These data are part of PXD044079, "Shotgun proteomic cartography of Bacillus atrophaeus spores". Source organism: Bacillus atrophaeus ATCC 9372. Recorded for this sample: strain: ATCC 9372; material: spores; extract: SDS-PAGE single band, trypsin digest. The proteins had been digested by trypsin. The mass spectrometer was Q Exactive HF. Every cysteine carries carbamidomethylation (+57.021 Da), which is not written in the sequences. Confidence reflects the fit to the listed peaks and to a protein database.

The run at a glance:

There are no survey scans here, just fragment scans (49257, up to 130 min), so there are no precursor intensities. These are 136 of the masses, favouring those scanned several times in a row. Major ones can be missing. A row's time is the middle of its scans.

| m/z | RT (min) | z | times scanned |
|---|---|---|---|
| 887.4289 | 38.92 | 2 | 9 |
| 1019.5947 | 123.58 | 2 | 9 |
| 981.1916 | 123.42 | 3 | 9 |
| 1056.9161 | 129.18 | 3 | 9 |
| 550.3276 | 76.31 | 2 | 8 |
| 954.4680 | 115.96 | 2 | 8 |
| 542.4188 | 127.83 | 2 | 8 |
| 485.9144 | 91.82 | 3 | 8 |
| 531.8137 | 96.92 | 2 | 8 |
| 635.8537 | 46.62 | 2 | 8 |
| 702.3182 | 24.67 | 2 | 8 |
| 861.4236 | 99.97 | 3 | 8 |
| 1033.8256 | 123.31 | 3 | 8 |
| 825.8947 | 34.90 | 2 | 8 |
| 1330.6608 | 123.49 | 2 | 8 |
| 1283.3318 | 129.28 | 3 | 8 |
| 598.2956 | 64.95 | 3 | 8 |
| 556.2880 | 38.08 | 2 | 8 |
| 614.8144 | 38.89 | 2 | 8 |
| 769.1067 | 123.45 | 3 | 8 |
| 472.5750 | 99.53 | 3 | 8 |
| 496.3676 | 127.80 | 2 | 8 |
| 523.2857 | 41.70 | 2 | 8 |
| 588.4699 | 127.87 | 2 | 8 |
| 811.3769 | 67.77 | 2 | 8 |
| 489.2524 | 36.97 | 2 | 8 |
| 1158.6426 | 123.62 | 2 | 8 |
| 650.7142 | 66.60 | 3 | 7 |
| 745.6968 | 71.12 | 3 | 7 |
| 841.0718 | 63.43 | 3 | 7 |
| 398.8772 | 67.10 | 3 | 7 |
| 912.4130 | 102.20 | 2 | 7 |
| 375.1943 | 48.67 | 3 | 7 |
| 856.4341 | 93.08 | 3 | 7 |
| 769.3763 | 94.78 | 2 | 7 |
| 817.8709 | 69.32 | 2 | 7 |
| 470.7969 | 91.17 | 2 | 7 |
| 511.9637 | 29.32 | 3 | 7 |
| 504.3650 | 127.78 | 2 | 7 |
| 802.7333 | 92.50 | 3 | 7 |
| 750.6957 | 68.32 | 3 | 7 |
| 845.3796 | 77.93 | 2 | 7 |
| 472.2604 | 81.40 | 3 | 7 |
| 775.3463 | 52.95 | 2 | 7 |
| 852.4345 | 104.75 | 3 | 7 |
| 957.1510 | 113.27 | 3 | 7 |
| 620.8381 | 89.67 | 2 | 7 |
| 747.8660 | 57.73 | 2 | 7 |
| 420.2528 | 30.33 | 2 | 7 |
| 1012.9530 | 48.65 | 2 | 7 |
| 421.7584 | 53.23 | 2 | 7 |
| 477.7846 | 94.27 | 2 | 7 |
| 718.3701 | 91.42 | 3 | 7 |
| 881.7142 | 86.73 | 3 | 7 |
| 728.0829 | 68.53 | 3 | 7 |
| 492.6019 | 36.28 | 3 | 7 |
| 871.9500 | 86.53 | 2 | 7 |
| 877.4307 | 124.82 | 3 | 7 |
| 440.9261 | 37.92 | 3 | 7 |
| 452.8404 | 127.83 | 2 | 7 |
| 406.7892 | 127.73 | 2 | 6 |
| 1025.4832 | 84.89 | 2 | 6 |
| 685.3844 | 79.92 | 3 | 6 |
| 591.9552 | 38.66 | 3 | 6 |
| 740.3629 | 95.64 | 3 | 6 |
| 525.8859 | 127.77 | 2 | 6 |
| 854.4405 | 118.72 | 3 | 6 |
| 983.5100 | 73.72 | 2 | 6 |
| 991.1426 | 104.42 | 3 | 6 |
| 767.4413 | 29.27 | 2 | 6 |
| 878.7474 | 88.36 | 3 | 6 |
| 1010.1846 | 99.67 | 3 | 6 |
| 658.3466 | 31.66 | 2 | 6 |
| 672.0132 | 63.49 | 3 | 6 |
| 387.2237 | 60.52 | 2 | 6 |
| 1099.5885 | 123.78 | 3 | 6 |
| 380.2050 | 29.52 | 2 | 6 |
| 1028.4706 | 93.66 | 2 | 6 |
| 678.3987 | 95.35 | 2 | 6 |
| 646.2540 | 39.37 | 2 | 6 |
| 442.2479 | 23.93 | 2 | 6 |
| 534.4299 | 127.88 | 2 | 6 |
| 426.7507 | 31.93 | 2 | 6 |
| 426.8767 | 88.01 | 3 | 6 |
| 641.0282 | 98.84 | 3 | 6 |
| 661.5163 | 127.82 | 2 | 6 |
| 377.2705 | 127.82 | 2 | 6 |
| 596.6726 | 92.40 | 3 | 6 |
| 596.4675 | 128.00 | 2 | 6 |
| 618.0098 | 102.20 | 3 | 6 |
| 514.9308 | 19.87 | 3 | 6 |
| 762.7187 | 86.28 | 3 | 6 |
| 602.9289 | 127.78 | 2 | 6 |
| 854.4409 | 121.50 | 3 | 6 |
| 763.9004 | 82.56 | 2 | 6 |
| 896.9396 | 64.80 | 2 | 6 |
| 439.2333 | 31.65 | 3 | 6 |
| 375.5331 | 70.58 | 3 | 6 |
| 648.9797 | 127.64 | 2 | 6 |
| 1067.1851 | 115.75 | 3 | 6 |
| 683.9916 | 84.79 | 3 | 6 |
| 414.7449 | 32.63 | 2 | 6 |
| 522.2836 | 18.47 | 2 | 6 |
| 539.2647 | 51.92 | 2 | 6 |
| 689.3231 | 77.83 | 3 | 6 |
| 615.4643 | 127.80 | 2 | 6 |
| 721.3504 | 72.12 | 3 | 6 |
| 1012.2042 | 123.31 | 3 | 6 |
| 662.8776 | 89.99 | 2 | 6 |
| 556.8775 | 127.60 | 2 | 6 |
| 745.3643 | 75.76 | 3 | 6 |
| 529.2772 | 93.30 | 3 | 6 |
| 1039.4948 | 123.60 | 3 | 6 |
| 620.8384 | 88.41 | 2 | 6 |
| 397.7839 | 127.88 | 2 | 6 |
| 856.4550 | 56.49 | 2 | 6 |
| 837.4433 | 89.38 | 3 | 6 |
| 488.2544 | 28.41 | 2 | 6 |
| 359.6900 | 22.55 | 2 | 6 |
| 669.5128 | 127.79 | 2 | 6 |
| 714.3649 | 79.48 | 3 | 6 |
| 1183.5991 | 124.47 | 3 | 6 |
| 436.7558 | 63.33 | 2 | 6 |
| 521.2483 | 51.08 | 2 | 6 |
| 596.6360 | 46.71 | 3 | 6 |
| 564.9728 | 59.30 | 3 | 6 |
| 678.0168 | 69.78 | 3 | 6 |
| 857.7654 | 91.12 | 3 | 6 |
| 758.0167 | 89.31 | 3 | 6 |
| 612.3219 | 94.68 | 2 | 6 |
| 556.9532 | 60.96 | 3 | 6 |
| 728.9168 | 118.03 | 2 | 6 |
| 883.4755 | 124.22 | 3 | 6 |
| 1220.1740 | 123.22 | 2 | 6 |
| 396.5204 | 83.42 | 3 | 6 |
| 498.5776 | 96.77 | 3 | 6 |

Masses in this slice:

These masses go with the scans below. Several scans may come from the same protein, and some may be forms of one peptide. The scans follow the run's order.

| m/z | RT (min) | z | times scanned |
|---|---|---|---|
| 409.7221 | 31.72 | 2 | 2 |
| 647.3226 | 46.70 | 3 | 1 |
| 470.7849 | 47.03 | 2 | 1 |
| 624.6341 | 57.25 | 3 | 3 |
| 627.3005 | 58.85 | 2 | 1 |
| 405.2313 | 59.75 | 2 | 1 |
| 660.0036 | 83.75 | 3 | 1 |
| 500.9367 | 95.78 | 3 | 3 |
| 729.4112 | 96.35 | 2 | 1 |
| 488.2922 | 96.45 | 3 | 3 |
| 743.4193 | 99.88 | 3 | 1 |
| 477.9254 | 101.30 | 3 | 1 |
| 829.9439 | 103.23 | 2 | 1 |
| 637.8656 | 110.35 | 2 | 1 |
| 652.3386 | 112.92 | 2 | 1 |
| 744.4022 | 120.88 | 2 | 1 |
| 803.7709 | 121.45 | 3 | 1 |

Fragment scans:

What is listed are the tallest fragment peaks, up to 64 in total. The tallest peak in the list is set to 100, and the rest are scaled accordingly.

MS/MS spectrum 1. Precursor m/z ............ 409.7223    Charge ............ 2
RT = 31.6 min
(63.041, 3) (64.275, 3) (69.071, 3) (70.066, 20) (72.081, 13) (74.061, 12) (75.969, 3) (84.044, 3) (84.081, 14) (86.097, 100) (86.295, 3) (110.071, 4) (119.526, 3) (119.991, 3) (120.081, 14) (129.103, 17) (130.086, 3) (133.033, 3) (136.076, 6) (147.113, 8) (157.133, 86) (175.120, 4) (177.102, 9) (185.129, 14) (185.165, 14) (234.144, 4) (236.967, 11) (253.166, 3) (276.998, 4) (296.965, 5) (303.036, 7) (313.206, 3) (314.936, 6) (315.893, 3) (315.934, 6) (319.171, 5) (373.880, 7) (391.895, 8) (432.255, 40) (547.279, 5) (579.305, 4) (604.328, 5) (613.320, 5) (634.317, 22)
Call: AISDIRGS
Estimated probability: 0.98
Fragment assignments: 319.171 is y3, 432.255 is y4, 547.279 is y5, 634.317 is y6, 185.129 is b2, 157.133 is a2, 86.097 is imm L/I

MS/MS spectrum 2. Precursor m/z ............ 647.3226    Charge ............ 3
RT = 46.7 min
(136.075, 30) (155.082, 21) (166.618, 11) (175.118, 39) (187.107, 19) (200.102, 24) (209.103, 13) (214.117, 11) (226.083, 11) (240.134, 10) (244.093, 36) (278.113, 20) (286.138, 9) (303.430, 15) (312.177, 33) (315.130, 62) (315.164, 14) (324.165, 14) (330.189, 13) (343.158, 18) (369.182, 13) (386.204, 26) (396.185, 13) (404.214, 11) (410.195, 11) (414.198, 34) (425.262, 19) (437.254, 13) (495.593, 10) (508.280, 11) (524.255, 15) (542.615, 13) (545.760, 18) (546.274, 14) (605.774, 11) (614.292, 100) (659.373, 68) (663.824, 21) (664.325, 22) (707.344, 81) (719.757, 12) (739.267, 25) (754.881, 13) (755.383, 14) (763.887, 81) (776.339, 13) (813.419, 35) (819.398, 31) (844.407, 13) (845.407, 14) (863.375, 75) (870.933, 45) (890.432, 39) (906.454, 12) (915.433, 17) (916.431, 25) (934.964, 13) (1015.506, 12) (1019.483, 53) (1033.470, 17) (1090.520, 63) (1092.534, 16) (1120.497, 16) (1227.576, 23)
Call: AGADVISVHAEACPHLHR
Estimated probability: 0.99
Fragment assignments: 175.118 is y1, 312.177 is y2, 425.262 is y3, 659.373 is y5, 330.189 is y5++, 819.398 is y6, 890.432 is y7, 1019.483 is y8, 1090.520 is y9, 545.760 is y9++, 1227.576 is y10, 614.292 is y10++, 663.824 is y11++, 707.344 is y12++, 763.887 is y13++, 813.419 is y14++, 870.933 is y15++, 906.454 is y16++, 934.964 is y17++, 200.102 is b3, 315.130 is b4, 414.198 is b5, 605.774 is y10-NH3++, 754.881 is y13-H2O++, 396.185 is b5-H2O, 386.204 is a5, 187.107 is SV internal, 209.103 is HA internal, 244.093 is GAD internal, 286.138 is ADV internal, 324.165 is SVH internal, 437.254 is ISVH internal, 664.325 is y11++ isotope, 755.383 is y13-H2O++ isotope

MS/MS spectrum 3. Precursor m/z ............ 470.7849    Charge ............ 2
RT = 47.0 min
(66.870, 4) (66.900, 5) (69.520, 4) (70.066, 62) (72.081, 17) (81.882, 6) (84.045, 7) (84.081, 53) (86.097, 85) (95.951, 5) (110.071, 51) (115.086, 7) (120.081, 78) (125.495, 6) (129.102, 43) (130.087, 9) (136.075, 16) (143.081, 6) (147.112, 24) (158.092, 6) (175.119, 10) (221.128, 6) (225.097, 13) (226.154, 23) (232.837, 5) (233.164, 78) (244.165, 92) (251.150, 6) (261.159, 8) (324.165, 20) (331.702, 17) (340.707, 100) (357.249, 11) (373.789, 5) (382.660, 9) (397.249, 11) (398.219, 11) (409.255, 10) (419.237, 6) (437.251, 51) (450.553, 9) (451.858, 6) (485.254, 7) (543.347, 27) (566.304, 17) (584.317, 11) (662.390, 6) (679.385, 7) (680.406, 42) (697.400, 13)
Call: FIHSVLPK
Estimated probability: 0.99
Fragment assignments: 147.112 is y1, 244.165 is y2, 357.249 is y3, 543.347 is y5, 680.406 is y6, 340.707 is y6++, 397.249 is y7++, 261.159 is b2, 398.219 is b3, 485.254 is b4, 584.317 is b5, 697.400 is b6, 129.102 is y1-H2O, 130.087 is y1-NH3, 226.154 is y2-H2O, 662.390 is y6-H2O, 331.702 is y6-H2O++, 566.304 is b5-H2O, 679.385 is b6-H2O, 233.164 is a2, 225.097 is HS internal, 251.150 is IH internal, 324.165 is HSV internal, 437.251 is IHSV internal, 70.066 is imm P, 72.081 is imm V, 84.081 is imm K-NH3, 86.097 is imm L/I, 110.071 is imm H, 120.081 is imm F

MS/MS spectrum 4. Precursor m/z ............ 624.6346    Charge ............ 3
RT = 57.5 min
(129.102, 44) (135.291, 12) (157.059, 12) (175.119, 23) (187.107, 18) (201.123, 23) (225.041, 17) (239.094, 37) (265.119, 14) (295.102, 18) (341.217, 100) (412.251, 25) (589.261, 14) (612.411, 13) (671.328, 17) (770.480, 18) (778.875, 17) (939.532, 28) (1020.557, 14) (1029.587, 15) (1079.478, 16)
Call: none found

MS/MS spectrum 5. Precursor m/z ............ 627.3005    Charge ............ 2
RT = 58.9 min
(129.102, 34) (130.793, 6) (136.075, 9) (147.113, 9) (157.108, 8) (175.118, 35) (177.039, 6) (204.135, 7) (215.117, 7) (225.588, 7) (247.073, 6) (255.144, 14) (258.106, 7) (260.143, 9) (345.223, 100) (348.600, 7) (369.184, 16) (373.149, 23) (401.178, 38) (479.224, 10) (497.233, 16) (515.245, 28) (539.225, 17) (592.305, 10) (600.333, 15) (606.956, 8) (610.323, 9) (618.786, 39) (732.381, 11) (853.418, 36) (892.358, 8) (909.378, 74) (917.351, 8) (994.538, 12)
Call: REDYVMDIGR
Estimated probability: 0.90
Fragment assignments: 175.118 is y1, 345.223 is y3, 853.418 is y7, 401.178 is b3, 909.378 is b7, 157.108 is y1-H2O, 215.117 is y2-NH3, 892.358 is b7-NH3, 618.786 is parent-NH3++, 247.073 is MD internal, 136.075 is imm Y

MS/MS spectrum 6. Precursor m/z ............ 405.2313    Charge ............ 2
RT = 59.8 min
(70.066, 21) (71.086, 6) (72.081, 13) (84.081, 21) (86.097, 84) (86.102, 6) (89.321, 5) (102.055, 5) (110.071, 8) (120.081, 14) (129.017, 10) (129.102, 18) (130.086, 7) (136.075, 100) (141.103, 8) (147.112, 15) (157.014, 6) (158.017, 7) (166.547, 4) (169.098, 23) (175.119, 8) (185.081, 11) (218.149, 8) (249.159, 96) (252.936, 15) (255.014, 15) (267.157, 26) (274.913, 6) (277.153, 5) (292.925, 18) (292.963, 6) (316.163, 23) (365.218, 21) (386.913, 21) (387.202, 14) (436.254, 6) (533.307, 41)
Call: YIPAFAK
Estimated probability: 0.99
Fragment assignments: 147.112 is y1, 218.149 is y2, 365.218 is y3, 436.254 is y4, 533.307 is y5, 267.157 is y5++, 277.153 is b2, 129.102 is y1-H2O, 130.086 is y1-NH3, 249.159 is a2, 141.103 is PA-CO internal, 169.098 is PA internal, 316.163 is PAF internal, 387.202 is PAFA internal, 70.066 is imm P, 84.081 is imm K-NH3, 86.097 is imm L/I, 120.081 is imm F, 136.075 is imm Y

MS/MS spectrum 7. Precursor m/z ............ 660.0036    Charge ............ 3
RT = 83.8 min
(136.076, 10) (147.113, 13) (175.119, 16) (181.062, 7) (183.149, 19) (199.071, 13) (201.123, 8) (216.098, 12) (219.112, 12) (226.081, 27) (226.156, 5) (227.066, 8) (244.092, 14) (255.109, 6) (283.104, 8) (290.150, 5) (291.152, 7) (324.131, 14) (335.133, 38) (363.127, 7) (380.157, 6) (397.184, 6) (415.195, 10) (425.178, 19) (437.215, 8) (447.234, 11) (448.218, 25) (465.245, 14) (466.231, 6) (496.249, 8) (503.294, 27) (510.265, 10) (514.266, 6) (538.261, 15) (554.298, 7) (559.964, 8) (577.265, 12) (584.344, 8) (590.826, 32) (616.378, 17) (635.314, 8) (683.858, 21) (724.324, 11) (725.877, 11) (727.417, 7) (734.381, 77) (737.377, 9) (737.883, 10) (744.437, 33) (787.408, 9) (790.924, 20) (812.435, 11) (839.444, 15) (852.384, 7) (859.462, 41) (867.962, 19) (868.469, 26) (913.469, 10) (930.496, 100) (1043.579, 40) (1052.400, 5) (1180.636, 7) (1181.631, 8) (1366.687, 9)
Call: ENGPITGEHIADQLNLTR
Estimated probability: 0.99
Fragment assignments: 175.119 is y1, 503.294 is y4, 616.378 is y5, 744.437 is y6, 859.462 is y7, 930.496 is y8, 1043.579 is y9, 1180.636 is y10, 590.826 is y10++, 683.858 is y12++, 734.381 is y13++, 790.924 is y14++, 839.444 is y15++, 867.962 is y16++, 244.092 is b2, 727.417 is y6-NH3, 913.469 is y8-NH3, 226.081 is b2-H2O, 227.066 is b2-NH3, 283.104 is b3-H2O, 380.157 is b4-H2O, 216.098 is a2, 324.131 is GEH internal, 425.178 is TGEH internal, 437.215 is GEHI internal, 635.314 is PITGEH internal, 868.469 is y16++ isotope, 1181.631 is y10 isotope

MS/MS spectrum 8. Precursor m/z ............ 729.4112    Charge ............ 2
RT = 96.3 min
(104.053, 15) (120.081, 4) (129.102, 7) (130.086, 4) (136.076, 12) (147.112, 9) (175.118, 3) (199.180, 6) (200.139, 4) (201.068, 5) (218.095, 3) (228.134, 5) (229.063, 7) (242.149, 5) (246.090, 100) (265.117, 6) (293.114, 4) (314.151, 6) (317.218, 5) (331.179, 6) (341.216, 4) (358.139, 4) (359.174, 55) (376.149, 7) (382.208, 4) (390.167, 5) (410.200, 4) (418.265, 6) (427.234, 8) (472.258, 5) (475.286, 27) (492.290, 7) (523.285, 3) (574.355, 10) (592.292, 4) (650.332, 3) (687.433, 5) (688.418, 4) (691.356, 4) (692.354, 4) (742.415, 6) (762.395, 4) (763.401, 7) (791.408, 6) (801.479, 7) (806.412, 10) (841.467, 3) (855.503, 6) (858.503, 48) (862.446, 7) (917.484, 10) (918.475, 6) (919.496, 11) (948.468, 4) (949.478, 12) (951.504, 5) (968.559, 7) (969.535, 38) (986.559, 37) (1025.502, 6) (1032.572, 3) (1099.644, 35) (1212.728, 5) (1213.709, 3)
Call: MNIIQGNLVGTGLK
Estimated probability: 0.99
Fragment assignments: 147.112 is y1, 317.218 is y3, 418.265 is y4, 475.286 is y5, 574.355 is y6, 687.433 is y7, 801.479 is y8, 858.503 is y9, 986.559 is y10, 1099.644 is y11, 1212.728 is y12, 246.090 is b2, 359.174 is b3, 472.258 is b4, 129.102 is y1-H2O, 130.086 is y1-NH3, 841.467 is y9-NH3, 969.535 is y10-NH3, 229.063 is b2-NH3, 218.095 is a2, 331.179 is a3, 200.139 is NI-CO internal, 228.134 is NI internal, 242.149 is IQ internal, 341.216 is NII internal, 104.053 is imm M

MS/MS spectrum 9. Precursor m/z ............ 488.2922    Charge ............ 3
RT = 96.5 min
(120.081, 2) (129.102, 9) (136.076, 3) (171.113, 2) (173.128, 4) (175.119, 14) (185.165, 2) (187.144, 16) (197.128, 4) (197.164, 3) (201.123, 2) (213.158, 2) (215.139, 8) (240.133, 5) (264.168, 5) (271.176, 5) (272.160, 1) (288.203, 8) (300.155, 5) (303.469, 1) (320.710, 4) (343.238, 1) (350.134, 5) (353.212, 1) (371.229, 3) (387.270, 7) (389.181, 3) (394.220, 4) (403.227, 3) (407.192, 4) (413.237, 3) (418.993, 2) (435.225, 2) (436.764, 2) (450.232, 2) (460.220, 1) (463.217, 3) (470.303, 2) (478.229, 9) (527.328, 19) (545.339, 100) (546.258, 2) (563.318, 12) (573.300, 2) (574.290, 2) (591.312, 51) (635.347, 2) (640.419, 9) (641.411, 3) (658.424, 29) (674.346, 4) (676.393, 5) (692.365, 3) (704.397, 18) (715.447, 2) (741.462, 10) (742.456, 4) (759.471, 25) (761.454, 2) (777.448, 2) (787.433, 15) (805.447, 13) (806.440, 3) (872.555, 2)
Call: KYDAIITLGTVIR
Estimated probability: 0.99
Fragment assignments: 175.119 is y1, 288.203 is y2, 387.270 is y3, 545.339 is y5, 658.424 is y6, 759.471 is y7, 872.555 is y8, 407.192 is b3, 478.229 is b4, 591.312 is b5, 704.397 is b6, 805.447 is b7, 403.227 is b7++, 271.176 is y2-NH3, 470.303 is y4-H2O, 527.328 is y5-H2O, 640.419 is y6-H2O, 320.710 is y6-H2O++, 741.462 is y7-H2O, 389.181 is b3-H2O, 460.220 is b4-H2O, 573.300 is b5-H2O, 574.290 is b5-NH3, 787.433 is b7-H2O, 394.220 is b7-H2O++, 264.168 is a2, 450.232 is a4, 563.318 is a5, 777.448 is a7, 171.113 is LG internal, 173.128 is TV-CO internal, 185.165 is VI-CO internal, 187.144 is IT-CO internal, 197.128 is IT-H2O internal, 201.123 is TV internal, 213.158 is VI internal, 215.139 is IT internal, 272.160 is TLG internal, 300.155 is DAI internal, 350.134 is YDA internal, 371.229 is LGTV internal, 413.237 is DAII internal, 463.217 is YDAI internal, 136.076 is imm Y

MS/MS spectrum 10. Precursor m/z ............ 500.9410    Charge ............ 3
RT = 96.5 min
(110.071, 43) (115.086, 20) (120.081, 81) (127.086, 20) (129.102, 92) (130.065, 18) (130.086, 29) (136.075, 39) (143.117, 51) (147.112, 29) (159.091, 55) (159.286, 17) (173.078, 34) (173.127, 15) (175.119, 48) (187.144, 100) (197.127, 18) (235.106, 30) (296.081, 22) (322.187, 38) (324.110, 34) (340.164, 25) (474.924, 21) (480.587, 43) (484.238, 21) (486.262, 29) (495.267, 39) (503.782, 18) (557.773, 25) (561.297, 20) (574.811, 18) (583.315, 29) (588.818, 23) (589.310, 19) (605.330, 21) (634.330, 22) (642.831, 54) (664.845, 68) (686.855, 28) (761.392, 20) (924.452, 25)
Call: KYDAIITLGTVIR with a calcium ion in place of two protons (+37.947 Da) (unlocalised)
Estimated probability: 0.35
Fragment assignments: 175.119 is y1, 605.330 is y11++, 686.855 is y12++, 557.773 is b10++, 495.267 is parent-NH3+++, 136.075 is imm Y

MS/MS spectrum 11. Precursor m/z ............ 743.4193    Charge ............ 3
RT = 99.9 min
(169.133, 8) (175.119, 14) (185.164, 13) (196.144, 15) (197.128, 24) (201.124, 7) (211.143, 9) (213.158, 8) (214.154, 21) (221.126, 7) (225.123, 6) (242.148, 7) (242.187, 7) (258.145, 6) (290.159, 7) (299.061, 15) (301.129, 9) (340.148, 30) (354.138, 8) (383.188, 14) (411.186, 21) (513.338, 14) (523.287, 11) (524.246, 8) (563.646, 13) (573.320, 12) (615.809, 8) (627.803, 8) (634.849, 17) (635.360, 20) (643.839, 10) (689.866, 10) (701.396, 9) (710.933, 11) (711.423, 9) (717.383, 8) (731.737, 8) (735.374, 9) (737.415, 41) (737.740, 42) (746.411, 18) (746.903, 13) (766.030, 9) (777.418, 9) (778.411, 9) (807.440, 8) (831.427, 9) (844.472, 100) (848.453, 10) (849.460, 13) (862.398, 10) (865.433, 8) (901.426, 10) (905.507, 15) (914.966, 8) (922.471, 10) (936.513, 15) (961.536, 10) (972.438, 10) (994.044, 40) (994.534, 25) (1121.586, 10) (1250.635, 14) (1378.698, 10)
Call: QIDALPVIKETDKGFEVIGR
Estimated probability: 0.90
Fragment assignments: 175.119 is y1, 777.418 is y7, 905.507 is y8, 1121.586 is y10, 1250.635 is y11, 1378.698 is y12, 689.866 is y12++, 746.411 is y13++, 844.472 is y15++, 936.513 is y17++, 994.044 is y18++, 242.148 is b2, 737.415 is b7, 225.123 is b2-NH3, 340.148 is b3-NH3, 411.186 is b4-NH3, 523.287 is b5-H2O, 214.154 is a2, 737.740 is parent-NH3+++, 169.133 is PV-CO internal, 185.164 is VI-CO internal, 197.128 is PV internal, 211.143 is LP internal, 213.158 is VI internal, 242.187 is IK internal, 258.145 is KE internal

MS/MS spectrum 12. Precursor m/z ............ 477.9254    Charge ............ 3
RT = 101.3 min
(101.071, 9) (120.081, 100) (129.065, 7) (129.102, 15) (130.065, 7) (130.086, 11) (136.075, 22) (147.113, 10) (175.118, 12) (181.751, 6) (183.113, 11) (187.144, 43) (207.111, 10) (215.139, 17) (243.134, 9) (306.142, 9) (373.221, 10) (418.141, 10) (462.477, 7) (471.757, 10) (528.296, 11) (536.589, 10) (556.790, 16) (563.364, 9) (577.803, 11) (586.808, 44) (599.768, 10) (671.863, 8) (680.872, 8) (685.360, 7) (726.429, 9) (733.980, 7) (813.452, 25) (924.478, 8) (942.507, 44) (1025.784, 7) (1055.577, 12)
Call: AGFTIESYLFRK
Estimated probability: 0.99
Fragment assignments: 147.113 is y1, 563.364 is y4, 726.429 is y5, 813.452 is y6, 942.507 is y7, 471.757 is y7++, 1055.577 is y8, 528.296 is y8++, 680.872 is y11++, 129.065 is b2, 129.102 is y1-H2O, 130.086 is y1-NH3, 924.478 is y7-H2O, 671.863 is y11-H2O++, 101.071 is a2, 187.144 is TI-CO internal, 215.139 is TI internal, 243.134 is IE internal, 306.142 is GFT internal, 120.081 is imm F, 136.075 is imm Y

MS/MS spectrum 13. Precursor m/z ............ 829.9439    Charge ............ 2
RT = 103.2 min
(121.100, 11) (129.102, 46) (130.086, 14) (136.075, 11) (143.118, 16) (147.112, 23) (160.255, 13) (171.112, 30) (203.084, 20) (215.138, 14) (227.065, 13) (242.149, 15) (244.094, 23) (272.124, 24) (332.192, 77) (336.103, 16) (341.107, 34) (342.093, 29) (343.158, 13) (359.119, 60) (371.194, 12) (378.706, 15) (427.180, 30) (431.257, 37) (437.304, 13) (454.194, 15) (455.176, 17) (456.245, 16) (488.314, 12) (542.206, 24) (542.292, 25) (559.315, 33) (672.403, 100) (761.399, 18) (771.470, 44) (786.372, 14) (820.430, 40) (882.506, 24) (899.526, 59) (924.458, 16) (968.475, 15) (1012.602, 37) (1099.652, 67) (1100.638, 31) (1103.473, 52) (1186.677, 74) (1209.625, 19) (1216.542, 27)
Call: no confident match
Seems to contain ions of: QDDLSSLQVLQVGGAK [z=2] - 147.112 is y1, 244.094 is b2, 332.192 is y4, 359.119 is b3, 672.403 is y7, 771.470 is y8, 899.526 is y9, 1099.652 is y11, 1186.677 is y12

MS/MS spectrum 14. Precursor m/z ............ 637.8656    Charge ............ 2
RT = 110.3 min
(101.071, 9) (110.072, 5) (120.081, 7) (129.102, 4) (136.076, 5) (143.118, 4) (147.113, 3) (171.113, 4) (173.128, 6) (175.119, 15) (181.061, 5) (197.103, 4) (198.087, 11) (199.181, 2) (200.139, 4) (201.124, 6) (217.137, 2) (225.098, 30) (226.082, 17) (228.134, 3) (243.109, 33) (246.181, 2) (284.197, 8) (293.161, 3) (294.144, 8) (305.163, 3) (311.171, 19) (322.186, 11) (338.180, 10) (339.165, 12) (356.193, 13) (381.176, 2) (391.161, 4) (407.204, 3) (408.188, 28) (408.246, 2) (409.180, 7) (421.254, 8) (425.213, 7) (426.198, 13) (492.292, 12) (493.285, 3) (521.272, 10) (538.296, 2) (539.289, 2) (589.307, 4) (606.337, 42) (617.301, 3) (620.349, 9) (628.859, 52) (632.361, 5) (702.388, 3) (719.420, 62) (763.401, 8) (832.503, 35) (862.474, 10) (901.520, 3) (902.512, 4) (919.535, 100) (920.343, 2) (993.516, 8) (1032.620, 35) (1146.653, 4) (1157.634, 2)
Call: QNISLLNAVFR
Estimated probability: 0.99
Fragment assignments: 175.119 is y1, 322.186 is y2, 421.254 is y3, 492.292 is y4, 606.337 is y5, 719.420 is y6, 832.503 is y7, 919.535 is y8, 1032.620 is y9, 1146.653 is y10, 243.109 is b2, 356.193 is b3, 305.163 is y2-NH3, 589.307 is y5-NH3, 702.388 is y6-NH3, 408.246 is y7-NH3++, 901.520 is y8-H2O, 902.512 is y8-NH3, 225.098 is b2-H2O, 226.082 is b2-NH3, 338.180 is b3-H2O, 339.165 is b3-NH3, 425.213 is b4-H2O, 426.198 is b4-NH3, 538.296 is b5-H2O, 101.071 is a1, 628.859 is parent-H2O++, 173.128 is IS-CO internal, 200.139 is NI-CO internal, 201.124 is IS internal, 228.134 is NI internal, 120.081 is imm F
Probably mixed in: GLLMVMSGIEVK [z=2] - 147.113 is y1, 171.113 is b2, 246.181 is y2, 284.197 is b3, 632.361 is y6, 763.401 is y7, 862.474 is y8, 993.516 is y9

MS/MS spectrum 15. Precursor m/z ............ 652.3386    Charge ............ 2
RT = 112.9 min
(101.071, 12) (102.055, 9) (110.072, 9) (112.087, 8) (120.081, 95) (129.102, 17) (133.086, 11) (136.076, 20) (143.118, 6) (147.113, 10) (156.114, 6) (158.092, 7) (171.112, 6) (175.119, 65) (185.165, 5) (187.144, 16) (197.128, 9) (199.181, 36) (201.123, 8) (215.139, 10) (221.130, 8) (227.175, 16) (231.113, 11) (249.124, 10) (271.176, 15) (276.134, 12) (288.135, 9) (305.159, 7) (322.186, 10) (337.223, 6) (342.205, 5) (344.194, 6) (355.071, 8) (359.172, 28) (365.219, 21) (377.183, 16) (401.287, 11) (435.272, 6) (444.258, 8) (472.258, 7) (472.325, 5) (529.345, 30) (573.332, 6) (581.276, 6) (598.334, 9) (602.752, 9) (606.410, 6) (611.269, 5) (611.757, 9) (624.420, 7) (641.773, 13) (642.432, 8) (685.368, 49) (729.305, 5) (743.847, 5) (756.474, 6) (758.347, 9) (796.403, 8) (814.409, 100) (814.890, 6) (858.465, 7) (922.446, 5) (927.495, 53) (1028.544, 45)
Compared with scan 12, the neutral mass is about 128.09 Da lighter. Moved by the same mass: scan 12's y4 to 435.272 (y3 here), y5 to 598.334 (y4 here), y6 to 685.368 (y5 here), y7 to 814.409 (y6 here), y8 to 927.495 (y7 here).
Call: AGFTIESYLFR
Estimated probability: 0.99
Fragment assignments: 175.119 is y1, 322.186 is y2, 435.272 is y3, 598.334 is y4, 685.368 is y5, 814.409 is y6, 927.495 is y7, 1028.544 is y8, 276.134 is b3, 377.183 is b4, 158.092 is y1-NH3, 305.159 is y2-NH3, 796.403 is y6-H2O, 359.172 is b4-H2O, 472.258 is b5-H2O, 101.071 is a2, 187.144 is TI-CO internal, 197.128 is TI-H2O internal, 215.139 is TI internal, 221.130 is FT-CO internal, 231.113 is FT-H2O internal, 249.124 is FT internal, 102.055 is imm E, 112.087 is imm R-NH3, 120.081 is imm F, 136.076 is imm Y

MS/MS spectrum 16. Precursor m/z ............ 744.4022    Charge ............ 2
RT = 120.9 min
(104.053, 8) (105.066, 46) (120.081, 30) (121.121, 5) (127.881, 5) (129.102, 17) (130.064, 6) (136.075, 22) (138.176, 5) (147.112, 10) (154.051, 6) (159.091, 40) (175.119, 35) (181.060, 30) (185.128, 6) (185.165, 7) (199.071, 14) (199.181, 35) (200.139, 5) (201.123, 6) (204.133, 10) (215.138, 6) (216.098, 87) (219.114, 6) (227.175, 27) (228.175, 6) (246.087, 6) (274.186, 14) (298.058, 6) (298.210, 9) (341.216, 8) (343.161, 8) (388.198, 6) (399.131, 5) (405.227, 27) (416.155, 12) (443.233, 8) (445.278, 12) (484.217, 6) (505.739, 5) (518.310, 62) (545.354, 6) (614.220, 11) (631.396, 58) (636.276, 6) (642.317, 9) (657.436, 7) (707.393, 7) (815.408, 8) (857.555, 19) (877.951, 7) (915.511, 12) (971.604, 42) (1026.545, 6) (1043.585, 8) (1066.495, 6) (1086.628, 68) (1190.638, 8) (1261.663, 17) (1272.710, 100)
Call: SQWDNLLILMVR
Estimated probability: 0.99
Fragment assignments: 175.119 is y1, 274.186 is y2, 405.227 is y3, 518.310 is y4, 631.396 is y5, 857.555 is y7, 971.604 is y8, 1086.628 is y9, 1272.710 is y10, 216.098 is b2, 388.198 is y3-NH3, 199.071 is b2-NH3, 614.220 is b5-NH3, 199.181 is LL-CO internal, 227.175 is LL internal, 341.216 is NLL internal, 343.161 is DNL internal, 416.155 is WDN internal, 104.053 is imm M, 159.091 is imm W

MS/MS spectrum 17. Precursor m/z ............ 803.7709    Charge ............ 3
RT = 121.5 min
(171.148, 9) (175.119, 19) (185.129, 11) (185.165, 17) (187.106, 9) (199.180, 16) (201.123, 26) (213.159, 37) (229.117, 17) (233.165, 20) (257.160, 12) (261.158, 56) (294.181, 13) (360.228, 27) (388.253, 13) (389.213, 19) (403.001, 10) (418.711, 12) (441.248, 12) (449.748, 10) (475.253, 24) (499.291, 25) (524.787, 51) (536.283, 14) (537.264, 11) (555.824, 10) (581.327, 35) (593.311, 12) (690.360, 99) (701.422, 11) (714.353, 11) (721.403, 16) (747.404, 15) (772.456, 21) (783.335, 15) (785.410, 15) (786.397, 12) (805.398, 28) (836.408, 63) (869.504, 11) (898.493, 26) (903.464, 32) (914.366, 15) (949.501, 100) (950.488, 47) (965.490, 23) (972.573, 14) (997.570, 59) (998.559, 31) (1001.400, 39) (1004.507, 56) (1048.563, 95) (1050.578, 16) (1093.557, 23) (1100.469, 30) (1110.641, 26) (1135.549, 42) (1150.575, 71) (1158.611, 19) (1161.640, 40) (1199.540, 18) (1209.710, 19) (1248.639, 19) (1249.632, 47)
Call: HVIEELDLVLLMTVNPGFGGQK
Estimated probability: 0.90
Fragment assignments: 389.213 is y4, 536.283 is y5, 593.311 is y6, 690.360 is y7, 903.464 is y9, 1004.507 is y10, 1135.549 is y11, 1248.639 is y12, 836.408 is b7, 418.711 is b7++, 949.501 is b8, 475.253 is b8++, 1048.563 is b9, 524.787 is b9++, 1161.640 is b10, 581.327 is b10++, 257.160 is y2-H2O, 185.165 is VI-CO internal, 201.123 is TV internal, 213.159 is VI internal, 229.117 is LD internal

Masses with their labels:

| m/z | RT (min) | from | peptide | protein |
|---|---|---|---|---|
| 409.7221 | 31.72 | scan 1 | AISDIRGS | rpe |
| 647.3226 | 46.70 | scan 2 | AGADVISVHAEACPHLHR | rpe |
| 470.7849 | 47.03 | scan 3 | FIHSVLPK | rpe |
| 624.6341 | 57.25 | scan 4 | unknown | - |
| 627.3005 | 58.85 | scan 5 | REDYVMDIGR | Negative regulator of gluconeogenesis (A0ABM5LYV5) |
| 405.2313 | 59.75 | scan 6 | YIPAFAK | rpe |
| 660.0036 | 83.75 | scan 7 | ENGPITGEHIADQLNLTR | Negative regulator of gluconeogenesis (A0ABM5LYV5) |
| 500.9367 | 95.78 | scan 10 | KYDAIITLGTVIR with a calcium ion in place of two protons (+37.947 Da) (unlocalised) (only a guess) | ribH, if the peptide is right |
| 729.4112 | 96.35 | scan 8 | MNIIQGNLVGTGLK | ribH |
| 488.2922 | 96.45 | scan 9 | KYDAIITLGTVIR | ribH |
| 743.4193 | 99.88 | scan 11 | QIDALPVIKETDKGFEVIGR | Negative regulator of gluconeogenesis (A0ABM5LYV5) |
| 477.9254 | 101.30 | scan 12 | AGFTIESYLFRK | Acetyltransferase (A0ABN3Z633) |
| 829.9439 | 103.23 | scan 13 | unknown | - |
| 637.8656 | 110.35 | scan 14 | QNISLLNAVFR | Inner membrane protein YgaP-like transmembrane domain-containing protein (A0ABN3Z5C4) |
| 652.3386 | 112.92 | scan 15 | AGFTIESYLFR | Acetyltransferase (A0ABN3Z633) |
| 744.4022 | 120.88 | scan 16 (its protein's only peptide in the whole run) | SQWDNLLILMVR | YhdB (A0ABM5LUB3) (rests on one peptide) |
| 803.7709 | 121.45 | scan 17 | HVIEELDLVLLMTVNPGFGGQK | rpe |

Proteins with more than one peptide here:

- Scans 1, 2, 3, 6 and 17: 5 peptides of Ribulose-phosphate 3-epimerase (rpe, A0ABN3Z9S5). These scans cover residues 74-98, 125-154 and 209-216 of its 216 residues.
- Scans 5, 7 and 11: 3 peptides of Negative regulator of gluconeogenesis (BATR1942_10930, A0ABM5LYV5). These scans cover residues 20-37, 160-169 and 175-194 of its 213 residues.
- Scans 8 and 9: 2 peptides of 6,7-dimethyl-8-ribityllumazine synthase (ribH, A0ABM5LYD6). These scans cover residues 1-14 and 71-83 of its 154 residues. Scan 10 may belong here too.
- Scans 12 and 15: 2 peptides of Acetyltransferase (BATR1942_02345, A0ABN3Z633). These scans cover residues 129-140 of its 142 residues.